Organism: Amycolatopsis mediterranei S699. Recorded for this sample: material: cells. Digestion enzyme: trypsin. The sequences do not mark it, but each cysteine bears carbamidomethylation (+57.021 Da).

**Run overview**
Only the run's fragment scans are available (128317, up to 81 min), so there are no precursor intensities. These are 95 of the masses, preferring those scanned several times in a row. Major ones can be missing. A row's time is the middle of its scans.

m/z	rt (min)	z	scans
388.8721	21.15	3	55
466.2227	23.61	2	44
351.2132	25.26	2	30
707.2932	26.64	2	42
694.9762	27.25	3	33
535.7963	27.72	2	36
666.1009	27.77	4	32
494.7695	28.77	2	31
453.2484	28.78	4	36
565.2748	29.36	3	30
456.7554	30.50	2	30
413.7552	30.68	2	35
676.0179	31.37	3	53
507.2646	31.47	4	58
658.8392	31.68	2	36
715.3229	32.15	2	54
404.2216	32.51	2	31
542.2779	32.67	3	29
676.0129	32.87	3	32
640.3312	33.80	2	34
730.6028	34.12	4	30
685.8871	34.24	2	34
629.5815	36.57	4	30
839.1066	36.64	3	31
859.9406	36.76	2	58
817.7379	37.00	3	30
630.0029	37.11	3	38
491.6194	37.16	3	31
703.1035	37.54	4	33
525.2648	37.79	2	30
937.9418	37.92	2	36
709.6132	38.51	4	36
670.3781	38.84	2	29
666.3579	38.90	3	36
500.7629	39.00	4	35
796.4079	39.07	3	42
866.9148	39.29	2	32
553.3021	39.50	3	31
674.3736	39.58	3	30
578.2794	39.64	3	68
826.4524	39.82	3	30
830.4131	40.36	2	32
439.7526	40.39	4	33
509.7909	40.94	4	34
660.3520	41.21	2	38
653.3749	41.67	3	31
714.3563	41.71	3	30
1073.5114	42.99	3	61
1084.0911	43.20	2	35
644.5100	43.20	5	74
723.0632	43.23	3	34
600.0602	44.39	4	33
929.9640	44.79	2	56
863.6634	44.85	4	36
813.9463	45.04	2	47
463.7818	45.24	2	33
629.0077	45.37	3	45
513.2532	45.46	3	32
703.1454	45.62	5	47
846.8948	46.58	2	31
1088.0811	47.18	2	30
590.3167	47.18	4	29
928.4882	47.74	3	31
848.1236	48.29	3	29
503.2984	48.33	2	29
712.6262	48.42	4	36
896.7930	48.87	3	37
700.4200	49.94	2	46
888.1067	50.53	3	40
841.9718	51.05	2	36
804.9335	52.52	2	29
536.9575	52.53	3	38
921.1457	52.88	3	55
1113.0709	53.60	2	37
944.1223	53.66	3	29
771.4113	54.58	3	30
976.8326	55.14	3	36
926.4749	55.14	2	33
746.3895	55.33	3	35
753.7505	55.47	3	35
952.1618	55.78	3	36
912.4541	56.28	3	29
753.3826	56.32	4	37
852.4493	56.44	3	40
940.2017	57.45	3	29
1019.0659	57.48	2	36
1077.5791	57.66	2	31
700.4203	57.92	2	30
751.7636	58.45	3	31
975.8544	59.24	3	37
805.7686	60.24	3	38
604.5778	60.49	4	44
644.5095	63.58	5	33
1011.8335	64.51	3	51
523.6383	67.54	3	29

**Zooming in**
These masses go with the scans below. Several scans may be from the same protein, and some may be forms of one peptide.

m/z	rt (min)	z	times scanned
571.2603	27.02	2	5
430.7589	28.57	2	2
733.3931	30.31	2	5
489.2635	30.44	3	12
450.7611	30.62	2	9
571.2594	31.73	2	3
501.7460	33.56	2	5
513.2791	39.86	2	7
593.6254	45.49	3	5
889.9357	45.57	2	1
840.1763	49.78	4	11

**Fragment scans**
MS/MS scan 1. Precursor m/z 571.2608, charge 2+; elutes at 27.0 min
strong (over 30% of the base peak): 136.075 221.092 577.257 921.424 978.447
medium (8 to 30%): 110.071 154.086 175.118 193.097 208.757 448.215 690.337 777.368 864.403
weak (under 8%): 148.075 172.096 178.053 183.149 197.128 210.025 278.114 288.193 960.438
Interpreted peaks: y1 +R = 175.118 | y4 +SAD = 448.215 | y5 +E = 577.257 | y6 +L = 690.337 | y7 +S = 777.368 | y8 +S = 864.403 | y9 +G = 921.424 | y10 +G = 978.447 | b2 +YG = 221.092 | b3 +G = 278.114 | y10-H2O = 960.438 | a2 = 193.097 | Y immonium = 136.075
Peptide call: YGGSSLESADR
Confidence: confident
Source protein: Aspartokinase (RAM_45575, A0A9R0UE65)

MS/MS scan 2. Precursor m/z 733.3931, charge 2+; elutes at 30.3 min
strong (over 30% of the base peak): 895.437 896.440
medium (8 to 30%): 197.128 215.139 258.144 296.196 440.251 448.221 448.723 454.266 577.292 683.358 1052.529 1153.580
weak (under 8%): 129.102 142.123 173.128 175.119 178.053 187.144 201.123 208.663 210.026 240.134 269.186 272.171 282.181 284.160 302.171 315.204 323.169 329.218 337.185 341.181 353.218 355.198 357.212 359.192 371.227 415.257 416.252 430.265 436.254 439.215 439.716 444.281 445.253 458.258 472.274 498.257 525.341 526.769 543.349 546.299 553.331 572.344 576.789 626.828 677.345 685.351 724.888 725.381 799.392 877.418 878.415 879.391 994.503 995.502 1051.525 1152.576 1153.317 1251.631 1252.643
Interpreted peaks: y1 +R = 175.119 | y5 = 445.253 | y6 +T = 546.299 | y7 +H = 683.358 | y9 +PD = 895.437 | y9 2+ = 448.221 | y10 +V = 994.503 | y11 +G = 1051.525 | y12 +T = 1152.576 | y12 2+ = 576.789 | y13 +V = 1251.631 | b2 +IT = 215.139 | b4 +VT = 415.257 | b5 +G = 472.274 | y9-H2O = 877.418 | y9-NH3 = 878.415 | y9-H2O 2+ = 439.215 | b2-H2O = 197.128 | b3-H2O = 296.196 | b5-H2O = 454.266 | b6-H2O = 553.331 | a2 = 187.144 | a5 = 444.281 | int VTG-H2O = 240.134 | int VTG = 258.144 | int TVT-H2O = 284.160 | int TVT = 302.171 | int TGVP = 355.198 | int VTGV = 357.212 | int TVTG = 359.192
Peptide call: ITVTGVPDHTGAAAR
Confidence: confident
Source protein: Aspartokinase (RAM_45575, A0A9R0UE65)

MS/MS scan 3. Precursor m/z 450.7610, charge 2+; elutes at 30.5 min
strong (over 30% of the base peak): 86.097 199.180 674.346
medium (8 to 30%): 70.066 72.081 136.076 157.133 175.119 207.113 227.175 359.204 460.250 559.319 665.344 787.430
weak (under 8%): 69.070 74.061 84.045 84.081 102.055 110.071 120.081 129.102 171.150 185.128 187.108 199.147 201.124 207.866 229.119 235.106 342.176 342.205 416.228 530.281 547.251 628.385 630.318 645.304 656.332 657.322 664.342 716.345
Interpreted peaks: y1 +R = 175.119 | y3 +PS = 359.204 | y4 +T = 460.250 | y5 +V = 559.319 | y6 +D = 674.346 | y7 +I = 787.430 | b2 +II = 227.175 | b3 +D = 342.205 | y3-NH3 = 342.176 | y6-H2O = 656.332 | y6-NH3 = 657.322 | a2 = 199.180 | int VT = 201.124 | int ID = 229.119 | P immonium = 70.066 | V immonium = 72.081 | T immonium = 74.061 | L/I immonium = 86.097
Peptide call: IIDVTPSR
Confidence: confident
Source protein: Aspartokinase (RAM_45575, A0A9R0UE65)

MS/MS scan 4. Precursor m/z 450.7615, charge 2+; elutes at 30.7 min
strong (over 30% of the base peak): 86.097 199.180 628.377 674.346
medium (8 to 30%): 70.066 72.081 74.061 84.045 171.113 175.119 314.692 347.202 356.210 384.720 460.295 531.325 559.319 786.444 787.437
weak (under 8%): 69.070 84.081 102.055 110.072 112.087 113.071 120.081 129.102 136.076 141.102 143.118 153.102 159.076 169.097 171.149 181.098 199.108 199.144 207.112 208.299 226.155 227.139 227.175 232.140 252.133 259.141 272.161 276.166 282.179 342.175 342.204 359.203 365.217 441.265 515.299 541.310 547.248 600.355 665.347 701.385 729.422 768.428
The same precursor as scan 3 and at about the same time. Recurring here: scan 3's b2, b3, y1, y3, y5, y6 and y7.
Interpreted peaks: y1 +R = 175.119 | y3 +PS = 359.203 | y5 +VT = 559.319 | y6 +D = 674.346 | y7 +I = 787.437 | b2 +II = 227.175 | b3 +D = 342.204 | y3-NH3 = 342.175 | y5-H2O = 541.310 | a2 = 199.180 | int TP-H2O = 181.098 | int TP = 199.108 | P immonium = 70.066 | V immonium = 72.081 | T immonium = 74.061 | L/I immonium = 86.097 | R-NH3 immonium = 112.087
Peptide call: IIDVTPSR
Confidence: confident
Source protein: Aspartokinase (RAM_45575, A0A9R0UE65)
Likely interfering peptide: IGTPALATR, 2+, precursor 450.27. Ions: b2 = 171.113 | b3 = 272.161 | y2 = 276.166 | y3 = 347.202 | y5 = 531.325 | y6 = 628.377 | y7 = 729.422 | y8 = 786.444

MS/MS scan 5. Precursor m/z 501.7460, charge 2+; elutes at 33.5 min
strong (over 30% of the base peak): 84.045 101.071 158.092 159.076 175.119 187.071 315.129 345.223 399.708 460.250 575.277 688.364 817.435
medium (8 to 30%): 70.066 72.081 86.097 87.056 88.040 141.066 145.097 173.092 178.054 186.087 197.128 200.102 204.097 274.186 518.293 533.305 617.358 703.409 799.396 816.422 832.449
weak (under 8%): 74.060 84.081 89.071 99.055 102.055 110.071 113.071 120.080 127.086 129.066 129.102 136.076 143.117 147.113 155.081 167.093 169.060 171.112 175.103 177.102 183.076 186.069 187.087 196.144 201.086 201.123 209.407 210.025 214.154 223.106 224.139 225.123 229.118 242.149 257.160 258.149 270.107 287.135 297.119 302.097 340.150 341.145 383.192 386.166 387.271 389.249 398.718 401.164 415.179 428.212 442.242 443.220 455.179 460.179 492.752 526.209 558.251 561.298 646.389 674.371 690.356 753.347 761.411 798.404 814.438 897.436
Interpreted peaks: y1 +R = 175.119 | y2 +V = 274.186 | y3 +A = 345.223 | y4 +D = 460.250 | y5 +D = 575.277 | y6 +L = 688.364 | y7 +Q = 816.422 | b2 +DA = 187.071 | b3 +Q = 315.129 | b4 +L = 428.212 | y1-NH3 = 158.092 | y2-NH3 = 257.160 | y4-H2O = 442.242 | y4-NH3 = 443.220 | y5-NH3 = 558.251 | y7-H2O = 798.404 | y7-NH3 = 799.396 | y7-H2O 2+ = 399.708 | b2-H2O = 169.060 | b3-H2O = 297.119 | b5-NH3 = 526.209 | a1 = 88.040 | a2 = 159.076 | a3 = 287.135 | int AV-CO = 143.117 | int AV = 171.112 | int AQ = 200.102 | int LD-CO = 201.123 | int QL-CO = 214.154 | int LD = 229.118 | int QL = 242.149 | int DDA = 302.097 | int DDAV = 401.164 | int LDDA = 415.179 | V immonium = 72.081 | Q-NH3 immonium = 84.045 | L/I immonium = 86.097 | Q immonium = 101.071
Peptide call: DAQLDDAVR
Confidence: confident
Source protein: Aspartokinase (RAM_45575, A0A9R0UE65)

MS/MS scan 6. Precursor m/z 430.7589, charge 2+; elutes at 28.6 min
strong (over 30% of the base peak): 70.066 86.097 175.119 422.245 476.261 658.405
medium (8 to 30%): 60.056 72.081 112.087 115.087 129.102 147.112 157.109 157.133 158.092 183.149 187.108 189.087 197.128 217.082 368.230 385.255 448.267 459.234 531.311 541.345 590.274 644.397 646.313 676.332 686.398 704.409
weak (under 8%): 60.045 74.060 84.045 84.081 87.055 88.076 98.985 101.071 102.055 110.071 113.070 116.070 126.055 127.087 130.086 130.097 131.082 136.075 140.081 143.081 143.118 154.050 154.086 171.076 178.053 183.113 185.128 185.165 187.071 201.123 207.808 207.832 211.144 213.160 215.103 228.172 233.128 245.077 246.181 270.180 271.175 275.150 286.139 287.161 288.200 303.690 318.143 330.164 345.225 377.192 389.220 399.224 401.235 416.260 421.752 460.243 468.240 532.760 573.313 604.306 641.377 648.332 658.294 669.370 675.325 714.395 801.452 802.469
Interpreted peaks: y1 +R = 175.119 | y2 +I = 288.200 | y3 +P = 385.255 | y5 +GV = 541.345 | y5 2+ = 271.175 | y6 +Y = 704.409 | b3 +RYG = 377.192 | b4 +V = 476.261 | b5 +P = 573.313 | b5 2+ = 287.161 | b6 +I = 686.398 | y1-H2O = 157.109 | y1-NH3 = 158.092 | y3-NH3 = 368.230 | b4-NH3 = 459.234 | b6-NH3 = 669.370 | a4 = 448.267 | a6 = 658.405 | precursor-H2O 2+ = 421.752 | precursor-NH3 2+ = 422.245 | int PI-CO = 183.149 | int VP = 197.128 | int PI = 211.144 | P immonium = 70.066 | V immonium = 72.081 | L/I immonium = 86.097 | R-NH3 immonium = 112.087 | Y immonium = 136.075
Peptide call: RYGVPIR
Confidence: confident
Source protein: Aspartokinase (RAM_45575, A0A9R0UE65)

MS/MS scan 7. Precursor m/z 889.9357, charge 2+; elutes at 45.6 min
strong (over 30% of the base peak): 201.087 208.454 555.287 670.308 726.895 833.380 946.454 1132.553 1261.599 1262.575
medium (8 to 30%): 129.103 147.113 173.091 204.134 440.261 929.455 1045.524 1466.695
Interpreted peaks: y1 +K = 147.113 | y2 +G = 204.134 | y4 +HV = 440.261 | y5 +D = 555.287 | y6 +D = 670.308 | y7 +Y = 833.380 | y8 +L = 946.454 | y9 +V = 1045.524 | y10 +S = 1132.553 | y11 +E = 1261.599 | b2 +AE = 201.087 | y1-H2O = 129.103 | a2 = 173.091
Peptide call: AEIGFESVLYDDHVGK
Confidence: confident
Source protein: Aspartokinase (RAM_45575, A0A9R0UE65)

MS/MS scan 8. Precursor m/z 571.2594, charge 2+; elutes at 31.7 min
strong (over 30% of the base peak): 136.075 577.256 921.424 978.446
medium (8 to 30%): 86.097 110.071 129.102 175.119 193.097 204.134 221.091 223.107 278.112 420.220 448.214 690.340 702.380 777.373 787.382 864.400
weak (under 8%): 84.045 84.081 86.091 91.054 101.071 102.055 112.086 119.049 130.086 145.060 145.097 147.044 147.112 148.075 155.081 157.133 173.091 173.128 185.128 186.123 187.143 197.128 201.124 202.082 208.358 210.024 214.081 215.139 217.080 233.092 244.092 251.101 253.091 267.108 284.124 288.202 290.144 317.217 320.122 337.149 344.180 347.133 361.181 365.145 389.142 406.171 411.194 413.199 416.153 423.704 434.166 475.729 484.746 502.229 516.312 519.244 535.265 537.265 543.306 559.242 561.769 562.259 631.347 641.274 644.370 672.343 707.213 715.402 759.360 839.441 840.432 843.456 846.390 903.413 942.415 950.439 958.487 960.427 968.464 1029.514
Same precursor as scan 1, but 5 min later. The peaks in common include that scan's y1, y4, y5, y6, y7, y8, y9 and y10.
Interpreted peaks: y1 +R = 175.119 | y2 +D = 290.144 | y3 +A = 361.181 | y4 +S = 448.214 | y5 +E = 577.256 | y6 +L = 690.340 | y7 +S = 777.373 | y8 +S = 864.400 | y9 +G = 921.424 | y10 +G = 978.446 | b2 +YG = 221.091 | b3 +G = 278.112 | b4 +S = 365.145 | y5-H2O = 559.242 | y7-H2O = 759.360 | y8-H2O = 846.390 | y8-H2O 2+ = 423.704 | y9-H2O = 903.413 | y10-H2O = 960.427 | b4-H2O = 347.133 | b5-H2O = 434.166 | a2 = 193.097 | a4 = 337.149 | int GS = 145.060 | int SL-CO = 173.128 | int SL = 201.124 | int GGS = 202.082 | int ES = 217.080 | E-H2O immonium = 84.045 | L/I immonium = 86.097 | E immonium = 102.055 | R-NH3 immonium = 112.086 | Y immonium = 136.075
Peptide call: YGGSSLESADR
Confidence: confident
Source protein: Aspartokinase (RAM_45575, A0A9R0UE65)

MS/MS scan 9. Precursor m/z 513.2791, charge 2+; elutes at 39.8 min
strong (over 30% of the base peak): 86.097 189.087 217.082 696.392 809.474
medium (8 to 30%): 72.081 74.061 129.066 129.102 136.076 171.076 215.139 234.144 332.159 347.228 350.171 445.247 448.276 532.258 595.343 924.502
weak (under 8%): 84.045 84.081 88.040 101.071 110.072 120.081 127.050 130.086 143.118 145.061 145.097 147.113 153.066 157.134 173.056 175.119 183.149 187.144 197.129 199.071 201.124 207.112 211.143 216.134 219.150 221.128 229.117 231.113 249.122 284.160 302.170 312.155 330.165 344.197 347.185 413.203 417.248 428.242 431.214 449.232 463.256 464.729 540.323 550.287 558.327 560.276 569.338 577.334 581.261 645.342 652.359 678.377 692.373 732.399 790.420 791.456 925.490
Interpreted peaks: y1 +K = 147.113 | y2 +S = 234.144 | y3 +L = 347.228 | y4 +T = 448.276 | y5 +F = 595.343 | y6 +T = 696.392 | y7 +I = 809.474 | y8 +D = 924.502 | b2 +TD = 217.082 | b3 +I = 330.165 | b4 +T = 431.214 | y1-H2O = 129.102 | y1-NH3 = 130.086 | y2-H2O = 216.134 | y5-H2O = 577.334 | y6-H2O = 678.377 | b2-H2O = 199.071 | b3-H2O = 312.155 | b4-H2O = 413.203 | b5-H2O = 560.276 | a1 = 74.061 | a2 = 189.087 | a3 = 302.170 | int IT-CO = 187.144 | int IT-H2O = 197.129 | int LS = 201.124 | int IT = 215.139 | int TF-CO = 221.128 | int DI = 229.117 | int TF-H2O = 231.113 | int TF = 249.122 | int TFT-H2O = 332.159 | int TFT = 350.171 | int ITFT = 463.256 | K-NH3 immonium = 84.081 | L/I immonium = 86.097 | D immonium = 88.040 | F immonium = 120.081
Peptide call: TDITFTLSK
Confidence: confident
Source protein: Aspartokinase (RAM_45575, A0A9R0UE65)

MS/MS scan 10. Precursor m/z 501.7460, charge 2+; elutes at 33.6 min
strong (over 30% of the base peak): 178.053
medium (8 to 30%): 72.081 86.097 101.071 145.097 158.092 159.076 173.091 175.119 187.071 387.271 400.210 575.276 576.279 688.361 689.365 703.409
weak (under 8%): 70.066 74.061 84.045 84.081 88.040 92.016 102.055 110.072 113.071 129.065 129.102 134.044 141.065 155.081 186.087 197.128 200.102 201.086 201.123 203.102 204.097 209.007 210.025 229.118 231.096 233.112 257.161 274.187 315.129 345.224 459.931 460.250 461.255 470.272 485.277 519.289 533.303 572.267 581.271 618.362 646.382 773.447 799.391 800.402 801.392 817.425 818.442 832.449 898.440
The same precursor as scan 5 and at about the same time. The peaks in common include scan 5's b2, b3, y1, y2, y3, y4, y5 and y6.
Interpreted peaks: y1 +R = 175.119 | y2 +V = 274.187 | y3 +A = 345.224 | y4 +D = 460.250 | y5 +D = 575.276 | y6 +L = 688.361 | b2 +DA = 187.071 | b3 +Q = 315.129 | y1-NH3 = 158.092 | y2-NH3 = 257.161 | y7-NH3 = 799.391 | a1 = 88.040 | a2 = 159.076 | V immonium = 72.081 | Q-NH3 immonium = 84.045 | L/I immonium = 86.097 | Q immonium = 101.071
Peptide call: DAQLDDAVR
Confidence: confident
Source protein: Aspartokinase (RAM_45575, A0A9R0UE65)

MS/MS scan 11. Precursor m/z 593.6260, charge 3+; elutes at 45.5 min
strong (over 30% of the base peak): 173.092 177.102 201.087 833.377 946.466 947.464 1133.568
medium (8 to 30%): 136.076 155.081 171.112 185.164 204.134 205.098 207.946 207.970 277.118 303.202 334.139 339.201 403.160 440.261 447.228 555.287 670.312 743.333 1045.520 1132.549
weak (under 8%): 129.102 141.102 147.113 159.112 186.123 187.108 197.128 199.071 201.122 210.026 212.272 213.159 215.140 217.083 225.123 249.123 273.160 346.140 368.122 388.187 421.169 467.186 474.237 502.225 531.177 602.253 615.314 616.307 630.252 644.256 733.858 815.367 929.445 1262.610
The same neutral mass as scan 7, at another charge and at about the same time. The peaks in common include that scan's y1, y2, y4, y5, y6, y7, y8 and y9.
Interpreted peaks: y1 +K = 147.113 | y2 +G = 204.134 | y3 +V = 303.202 | y4 +H = 440.261 | y5 +D = 555.287 | y6 +D = 670.312 | y7 +Y = 833.377 | y8 +L = 946.466 | y9 +V = 1045.520 | b2 +AE = 201.087 | y1-H2O = 129.102 | y2-H2O = 186.123 | y2-NH3 = 187.108 | y7-H2O = 815.367 | a2 = 173.092 | int IG = 171.112 | int GF-CO = 177.102 | int VL-CO = 185.164 | int ES-H2O = 199.071 | int GF = 205.098 | int VL = 213.159 | int ES = 217.083 | int FE-CO = 249.123 | int FE = 277.118 | int GFE = 334.139 | int DDH = 368.122 | int GFES = 421.169 | int DDHV = 467.186 | Y immonium = 136.076
Peptide call: AEIGFESVLYDDHVGK
Confidence: confident
Source protein: Aspartokinase (RAM_45575, A0A9R0UE65)

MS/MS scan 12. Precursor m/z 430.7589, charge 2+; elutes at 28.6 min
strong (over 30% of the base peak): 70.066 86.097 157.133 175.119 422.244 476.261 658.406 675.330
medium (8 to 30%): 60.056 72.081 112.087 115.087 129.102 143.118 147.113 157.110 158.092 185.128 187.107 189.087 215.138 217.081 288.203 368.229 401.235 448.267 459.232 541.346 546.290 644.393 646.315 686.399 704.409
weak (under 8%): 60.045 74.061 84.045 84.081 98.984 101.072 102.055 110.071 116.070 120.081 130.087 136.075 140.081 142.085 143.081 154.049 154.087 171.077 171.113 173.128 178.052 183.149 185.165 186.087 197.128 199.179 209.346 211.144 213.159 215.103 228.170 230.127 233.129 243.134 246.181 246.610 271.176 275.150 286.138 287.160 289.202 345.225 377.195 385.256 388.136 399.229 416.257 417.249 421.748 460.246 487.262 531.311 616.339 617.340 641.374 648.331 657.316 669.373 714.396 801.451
The same precursor as scan 6 and at about the same time. The peaks in common include that scan's b5 2+, b6, y1, y2, y3, y5, y5 2+ and y6.
Interpreted peaks: y1 +R = 175.119 | y2 +I = 288.203 | y3 +P = 385.256 | y5 +GV = 541.346 | y5 2+ = 271.176 | y6 +Y = 704.409 | b3 +RYG = 377.195 | b4 +V = 476.261 | b5 2+ +P = 287.160 | b6 +I = 686.399 | y1-H2O = 157.110 | y1-NH3 = 158.092 | y3-NH3 = 368.229 | b4-NH3 = 459.232 | b6-NH3 = 669.373 | a4 = 448.267 | a6 = 658.406 | precursor-NH3 2+ = 422.244 | int PI-CO = 183.149 | int VP = 197.128 | int PI = 211.144 | P immonium = 70.066 | V immonium = 72.081 | L/I immonium = 86.097 | R-NH3 immonium = 112.087 | Y immonium = 136.075
Peptide call: RYGVPIR
Confidence: confident
Source protein: Aspartokinase (RAM_45575, A0A9R0UE65)

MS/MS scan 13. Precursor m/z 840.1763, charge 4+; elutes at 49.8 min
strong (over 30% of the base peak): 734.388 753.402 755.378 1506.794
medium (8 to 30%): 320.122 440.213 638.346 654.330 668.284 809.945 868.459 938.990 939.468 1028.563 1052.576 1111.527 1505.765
Interpreted peaks: y6 = 654.330 | y7 +T = 755.378 | y8 +I = 868.459 | y10 +AL = 1052.576 | y14 2+ = 753.402 | y15 2+ +I = 809.945 | y17 2+ +EE = 938.990 | b6 = 668.284 | b3-H2O = 320.122 | int PVEQAL = 638.346
Peptide call: SSYSDKPGTTVTGSIEEIPVEQALITGVAHDR
Confidence: fairly confident
Source protein: Aspartokinase (RAM_45575, A0A9R0UE65)

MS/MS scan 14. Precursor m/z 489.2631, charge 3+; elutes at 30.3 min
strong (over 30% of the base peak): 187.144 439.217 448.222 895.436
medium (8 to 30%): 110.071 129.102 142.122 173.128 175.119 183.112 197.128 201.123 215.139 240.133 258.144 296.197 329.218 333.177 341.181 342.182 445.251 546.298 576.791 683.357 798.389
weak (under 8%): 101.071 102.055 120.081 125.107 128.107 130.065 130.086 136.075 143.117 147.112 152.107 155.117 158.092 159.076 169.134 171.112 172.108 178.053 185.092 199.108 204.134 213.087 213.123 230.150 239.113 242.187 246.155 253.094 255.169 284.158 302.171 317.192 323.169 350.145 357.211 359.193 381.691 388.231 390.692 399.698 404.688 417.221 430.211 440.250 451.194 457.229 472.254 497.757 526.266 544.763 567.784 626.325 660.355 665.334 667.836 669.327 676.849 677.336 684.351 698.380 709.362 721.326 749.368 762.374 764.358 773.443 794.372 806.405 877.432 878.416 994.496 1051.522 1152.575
The same neutral mass as scan 2, at another charge and at about the same time. The peaks in common include scan 2's y6, y7, y9, y9 2+, y10, y11, y12 and y12 2+.
Interpreted peaks: y1 +R = 175.119 | y2 +A = 246.155 | y3 +A = 317.192 | y4 +A = 388.231 | y5 +G = 445.251 | y6 +T = 546.298 | y7 +H = 683.357 | y7 2+ = 342.182 | y8 +D = 798.389 | y8 2+ = 399.698 | y9 +P = 895.436 | y9 2+ = 448.222 | y10 +V = 994.496 | y10 2+ = 497.757 | y11 +G = 1051.522 | y11 2+ = 526.266 | y12 +T = 1152.575 | y12 2+ = 576.791 | y13 2+ +V = 626.325 | y14 2+ +T = 676.849 | b2 +IT = 215.139 | y1-NH3 = 158.092 | y7-H2O 2+ = 333.177 | y8-H2O 2+ = 390.692 | y9-H2O = 877.432 | y9-NH3 = 878.416 | y9-H2O 2+ = 439.217 | y12-H2O 2+ = 567.784 | b2-H2O = 197.128 | b3-H2O = 296.197 | a2 = 187.144 | int TG = 159.076 | int TV-CO = 173.128 | int TV-H2O = 183.112 | int PD-CO = 185.092 | int TV = 201.123 | int PD = 213.087 | int HT = 239.113 | int VTG-H2O = 240.133 | int DH = 253.094 | int VTG = 258.144 | int TVT-H2O = 284.158 | int TVT = 302.171 | int PDH = 350.145 | int VTGV = 357.211 | int TVTG = 359.193 | int PDHT = 451.194 | H immonium = 110.071
Peptide call: ITVTGVPDHTGAAAR
Confidence: confident
Source protein: Aspartokinase (RAM_45575, A0A9R0UE65)

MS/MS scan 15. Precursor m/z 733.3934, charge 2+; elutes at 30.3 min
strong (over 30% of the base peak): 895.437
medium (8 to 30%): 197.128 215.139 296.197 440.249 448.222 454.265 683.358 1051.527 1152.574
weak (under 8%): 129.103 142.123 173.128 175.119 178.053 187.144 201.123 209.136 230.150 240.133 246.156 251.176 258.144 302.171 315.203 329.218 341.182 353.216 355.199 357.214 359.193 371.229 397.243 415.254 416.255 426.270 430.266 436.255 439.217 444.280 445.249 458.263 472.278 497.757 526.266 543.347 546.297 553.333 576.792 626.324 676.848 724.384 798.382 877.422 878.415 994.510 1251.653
The same precursor as scan 2 and at about the same time. Shared peaks include scan 2's y7, y9, y9 2+, y10, y11, y12, y12 2+ and y13.
Interpreted peaks: y1 +R = 175.119 | y2 +A = 246.156 | y5 +GAA = 445.249 | y6 +T = 546.297 | y7 +H = 683.358 | y8 +D = 798.382 | y9 +P = 895.437 | y9 2+ = 448.222 | y10 +V = 994.510 | y10 2+ = 497.757 | y11 +G = 1051.527 | y11 2+ = 526.266 | y12 +T = 1152.574 | y12 2+ = 576.792 | y13 +V = 1251.653 | y13 2+ = 626.324 | y14 2+ +T = 676.848 | b2 +IT = 215.139 | b4 +VT = 415.254 | b5 +G = 472.278 | y9-H2O = 877.422 | y9-NH3 = 878.415 | y9-H2O 2+ = 439.217 | b2-H2O = 197.128 | b3-H2O = 296.197 | b4-H2O = 397.243 | b5-H2O = 454.265 | b6-H2O = 553.333 | a2 = 187.144 | a5 = 444.280 | precursor-H2O 2+ = 724.384 | int TV-CO = 173.128 | int TV = 201.123 | int VTG-H2O = 240.133 | int VTG = 258.144 | int TVT = 302.171 | int TGVP = 355.199 | int VTGV = 357.214 | int TVTG = 359.193
Peptide call: ITVTGVPDHTGAAAR
Confidence: confident
Source protein: Aspartokinase (RAM_45575, A0A9R0UE65)

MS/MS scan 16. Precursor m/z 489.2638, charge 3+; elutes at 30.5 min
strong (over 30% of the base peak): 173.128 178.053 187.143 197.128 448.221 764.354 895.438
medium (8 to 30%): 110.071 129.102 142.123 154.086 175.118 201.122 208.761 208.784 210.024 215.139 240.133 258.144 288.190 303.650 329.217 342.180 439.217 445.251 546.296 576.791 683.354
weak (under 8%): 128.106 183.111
The same neutral mass as scan 2, in a different charge state and at about the same time. Shared peaks include scan 2's b2, y1, y5, y6, y7, y9, y9 2+ and y12 2+.
Interpreted peaks: y1 +R = 175.118 | y5 = 445.251 | y6 +T = 546.296 | y7 +H = 683.354 | y7 2+ = 342.180 | y9 +PD = 895.438 | y9 2+ = 448.221 | y12 2+ +TGV = 576.791 | b2 +IT = 215.139 | y9-H2O 2+ = 439.217 | b2-H2O = 197.128 | a2 = 187.143 | int TV-CO = 173.128 | int TV-H2O = 183.111 | int TV = 201.122 | int VTG-H2O = 240.133 | int VTG = 258.144 | H immonium = 110.071
Peptide call: ITVTGVPDHTGAAAR
Confidence: confident
Source protein: Aspartokinase (RAM_45575, A0A9R0UE65)

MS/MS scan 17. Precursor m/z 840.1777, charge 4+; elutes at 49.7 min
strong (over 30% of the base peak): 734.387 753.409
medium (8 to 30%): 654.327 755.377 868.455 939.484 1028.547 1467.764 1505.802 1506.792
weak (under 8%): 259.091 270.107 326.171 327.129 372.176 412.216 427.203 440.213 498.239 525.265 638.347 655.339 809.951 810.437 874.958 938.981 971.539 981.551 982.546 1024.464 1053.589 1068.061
The same precursor as scan 13 and at about the same time. Recurring here: scan 13's y6, y7, y8, y14 2+, y15 2+ and y17 2+.
Interpreted peaks: y3 +HDR = 427.203 | y4 +A = 498.239 | y6 +GV = 654.327 | y7 +T = 755.377 | y8 +I = 868.455 | y9 +L = 981.551 | y12 2+ +EQA = 655.339 | y14 +PV = 1505.802 | y14 2+ = 753.409 | y15 2+ +I = 809.951 | y17 2+ +EE = 938.981 | b10 = 1024.464 | int PVE = 326.171 | int IEE = 372.176 | int PVEQA = 525.265 | int PVEQAL = 638.347 | y17 2+ isotope = 939.484 | y9 isotope = 982.546
Peptide call: SSYSDKPGTTVTGSIEEIPVEQALITGVAHDR
Confidence: fairly confident
Source protein: Aspartokinase (RAM_45575, A0A9R0UE65)

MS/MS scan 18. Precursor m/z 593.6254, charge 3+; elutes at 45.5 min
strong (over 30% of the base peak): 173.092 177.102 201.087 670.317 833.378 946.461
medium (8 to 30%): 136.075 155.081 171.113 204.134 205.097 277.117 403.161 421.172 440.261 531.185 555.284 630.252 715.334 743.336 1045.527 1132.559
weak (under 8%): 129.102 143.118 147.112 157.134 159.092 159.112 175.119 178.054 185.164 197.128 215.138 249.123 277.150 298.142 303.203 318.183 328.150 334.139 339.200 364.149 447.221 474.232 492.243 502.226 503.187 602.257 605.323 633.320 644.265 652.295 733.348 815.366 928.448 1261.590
Same precursor as scan 11 and at about the same time. Shared peaks include that scan's y2, y3, y4, y5, y6, y7, y8 and y9.
Interpreted peaks: y1 +K = 147.112 | y2 +G = 204.134 | y3 +V = 303.203 | y4 +H = 440.261 | y5 +D = 555.284 | y6 +D = 670.317 | y7 +Y = 833.378 | y8 +L = 946.461 | y9 +V = 1045.527 | y10 +S = 1132.559 | y13 2+ +GFE = 733.348 | b2 +AE = 201.087 | y1-H2O = 129.102 | y7-H2O = 815.366 | y8-H2O = 928.448 | a2 = 173.092 | int IG-CO = 143.118 | int IG = 171.113 | int GF-CO = 177.102 | int GF = 205.097 | int FE-CO = 249.123 | int FE = 277.117 | int IGF = 318.183 | int GFE = 334.139 | int FES = 364.149 | int GFES = 421.172 | int EIGF = 447.221 | int YDDH = 531.185 | Y immonium = 136.075
Peptide call: AEIGFESVLYDDHVGK
Confidence: confident
Source protein: Aspartokinase (RAM_45575, A0A9R0UE65)

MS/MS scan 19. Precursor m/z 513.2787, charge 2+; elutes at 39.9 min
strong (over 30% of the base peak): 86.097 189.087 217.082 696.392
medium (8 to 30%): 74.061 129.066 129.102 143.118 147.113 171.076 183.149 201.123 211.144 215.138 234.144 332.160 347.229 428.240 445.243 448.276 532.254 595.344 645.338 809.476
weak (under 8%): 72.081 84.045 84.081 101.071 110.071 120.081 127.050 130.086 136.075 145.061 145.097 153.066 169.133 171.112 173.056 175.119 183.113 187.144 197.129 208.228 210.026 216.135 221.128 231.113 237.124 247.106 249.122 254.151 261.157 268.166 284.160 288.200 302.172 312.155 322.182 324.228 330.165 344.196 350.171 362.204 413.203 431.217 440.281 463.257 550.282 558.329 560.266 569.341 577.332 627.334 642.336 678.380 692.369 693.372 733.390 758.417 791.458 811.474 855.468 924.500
The same precursor as scan 9 and at about the same time. Recurring here: that scan's y1, y2, y3, y4, y5, y6, y7 and y8.
Interpreted peaks: y1 +K = 147.113 | y2 +S = 234.144 | y3 +L = 347.229 | y4 +T = 448.276 | y5 +F = 595.344 | y6 +T = 696.392 | y7 +I = 809.476 | y8 +D = 924.500 | b2 +TD = 217.082 | b3 +I = 330.165 | b4 +T = 431.217 | y1-H2O = 129.102 | y1-NH3 = 130.086 | y2-H2O = 216.135 | y5-H2O = 577.332 | y6-H2O = 678.380 | y7-H2O = 791.458 | b3-H2O = 312.155 | b4-H2O = 413.203 | b5-H2O = 560.266 | a1 = 74.061 | a2 = 189.087 | a3 = 302.172 | int LS-H2O = 183.113 | int IT-CO = 187.144 | int IT-H2O = 197.129 | int LS = 201.123 | int IT = 215.138 | int TF-CO = 221.128 | int TF-H2O = 231.113 | int TF = 249.122 | int TFT-H2O = 332.160 | int ITF-H2O = 344.196 | int TFT = 350.171 | int ITF = 362.204 | int ITFT = 463.257 | K-NH3 immonium = 84.081 | L/I immonium = 86.097 | F immonium = 120.081
Peptide call: TDITFTLSK
Confidence: confident
Source protein: Aspartokinase (RAM_45575, A0A9R0UE65)

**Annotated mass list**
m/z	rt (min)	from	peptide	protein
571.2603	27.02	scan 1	YGGSSLESADR	Aspartokinase (A0A9R0UE65)
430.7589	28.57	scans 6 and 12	RYGVPIR	Aspartokinase (A0A9R0UE65)
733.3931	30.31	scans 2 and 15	ITVTGVPDHTGAAAR	Aspartokinase (A0A9R0UE65)
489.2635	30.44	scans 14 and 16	ITVTGVPDHTGAAAR	Aspartokinase (A0A9R0UE65)
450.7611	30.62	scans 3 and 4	IIDVTPSR	Aspartokinase (A0A9R0UE65)
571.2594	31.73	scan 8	YGGSSLESADR	Aspartokinase (A0A9R0UE65)
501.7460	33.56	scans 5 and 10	DAQLDDAVR	Aspartokinase (A0A9R0UE65)
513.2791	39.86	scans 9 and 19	TDITFTLSK	Aspartokinase (A0A9R0UE65)
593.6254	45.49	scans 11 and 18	AEIGFESVLYDDHVGK	Aspartokinase (A0A9R0UE65)
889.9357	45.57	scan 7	AEIGFESVLYDDHVGK	Aspartokinase (A0A9R0UE65)
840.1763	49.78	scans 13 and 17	SSYSDKPGTTVTGSIEEIPVEQALITGVAHDR	Aspartokinase (A0A9R0UE65)

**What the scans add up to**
- Scans 1, 2, 3, 4, 5, 6, 7, 8, 9, 10, 11, 12, 13, 14, 15, 16, 17, 18 and 19: 8 peptides of Aspartokinase (RAM_45575, A0A9R0UE65). These scans cover residues 8-18, 113-120, 222-228, 231-262, 267-281, 308-316, 331-346 and 391-399 of its 421 residues.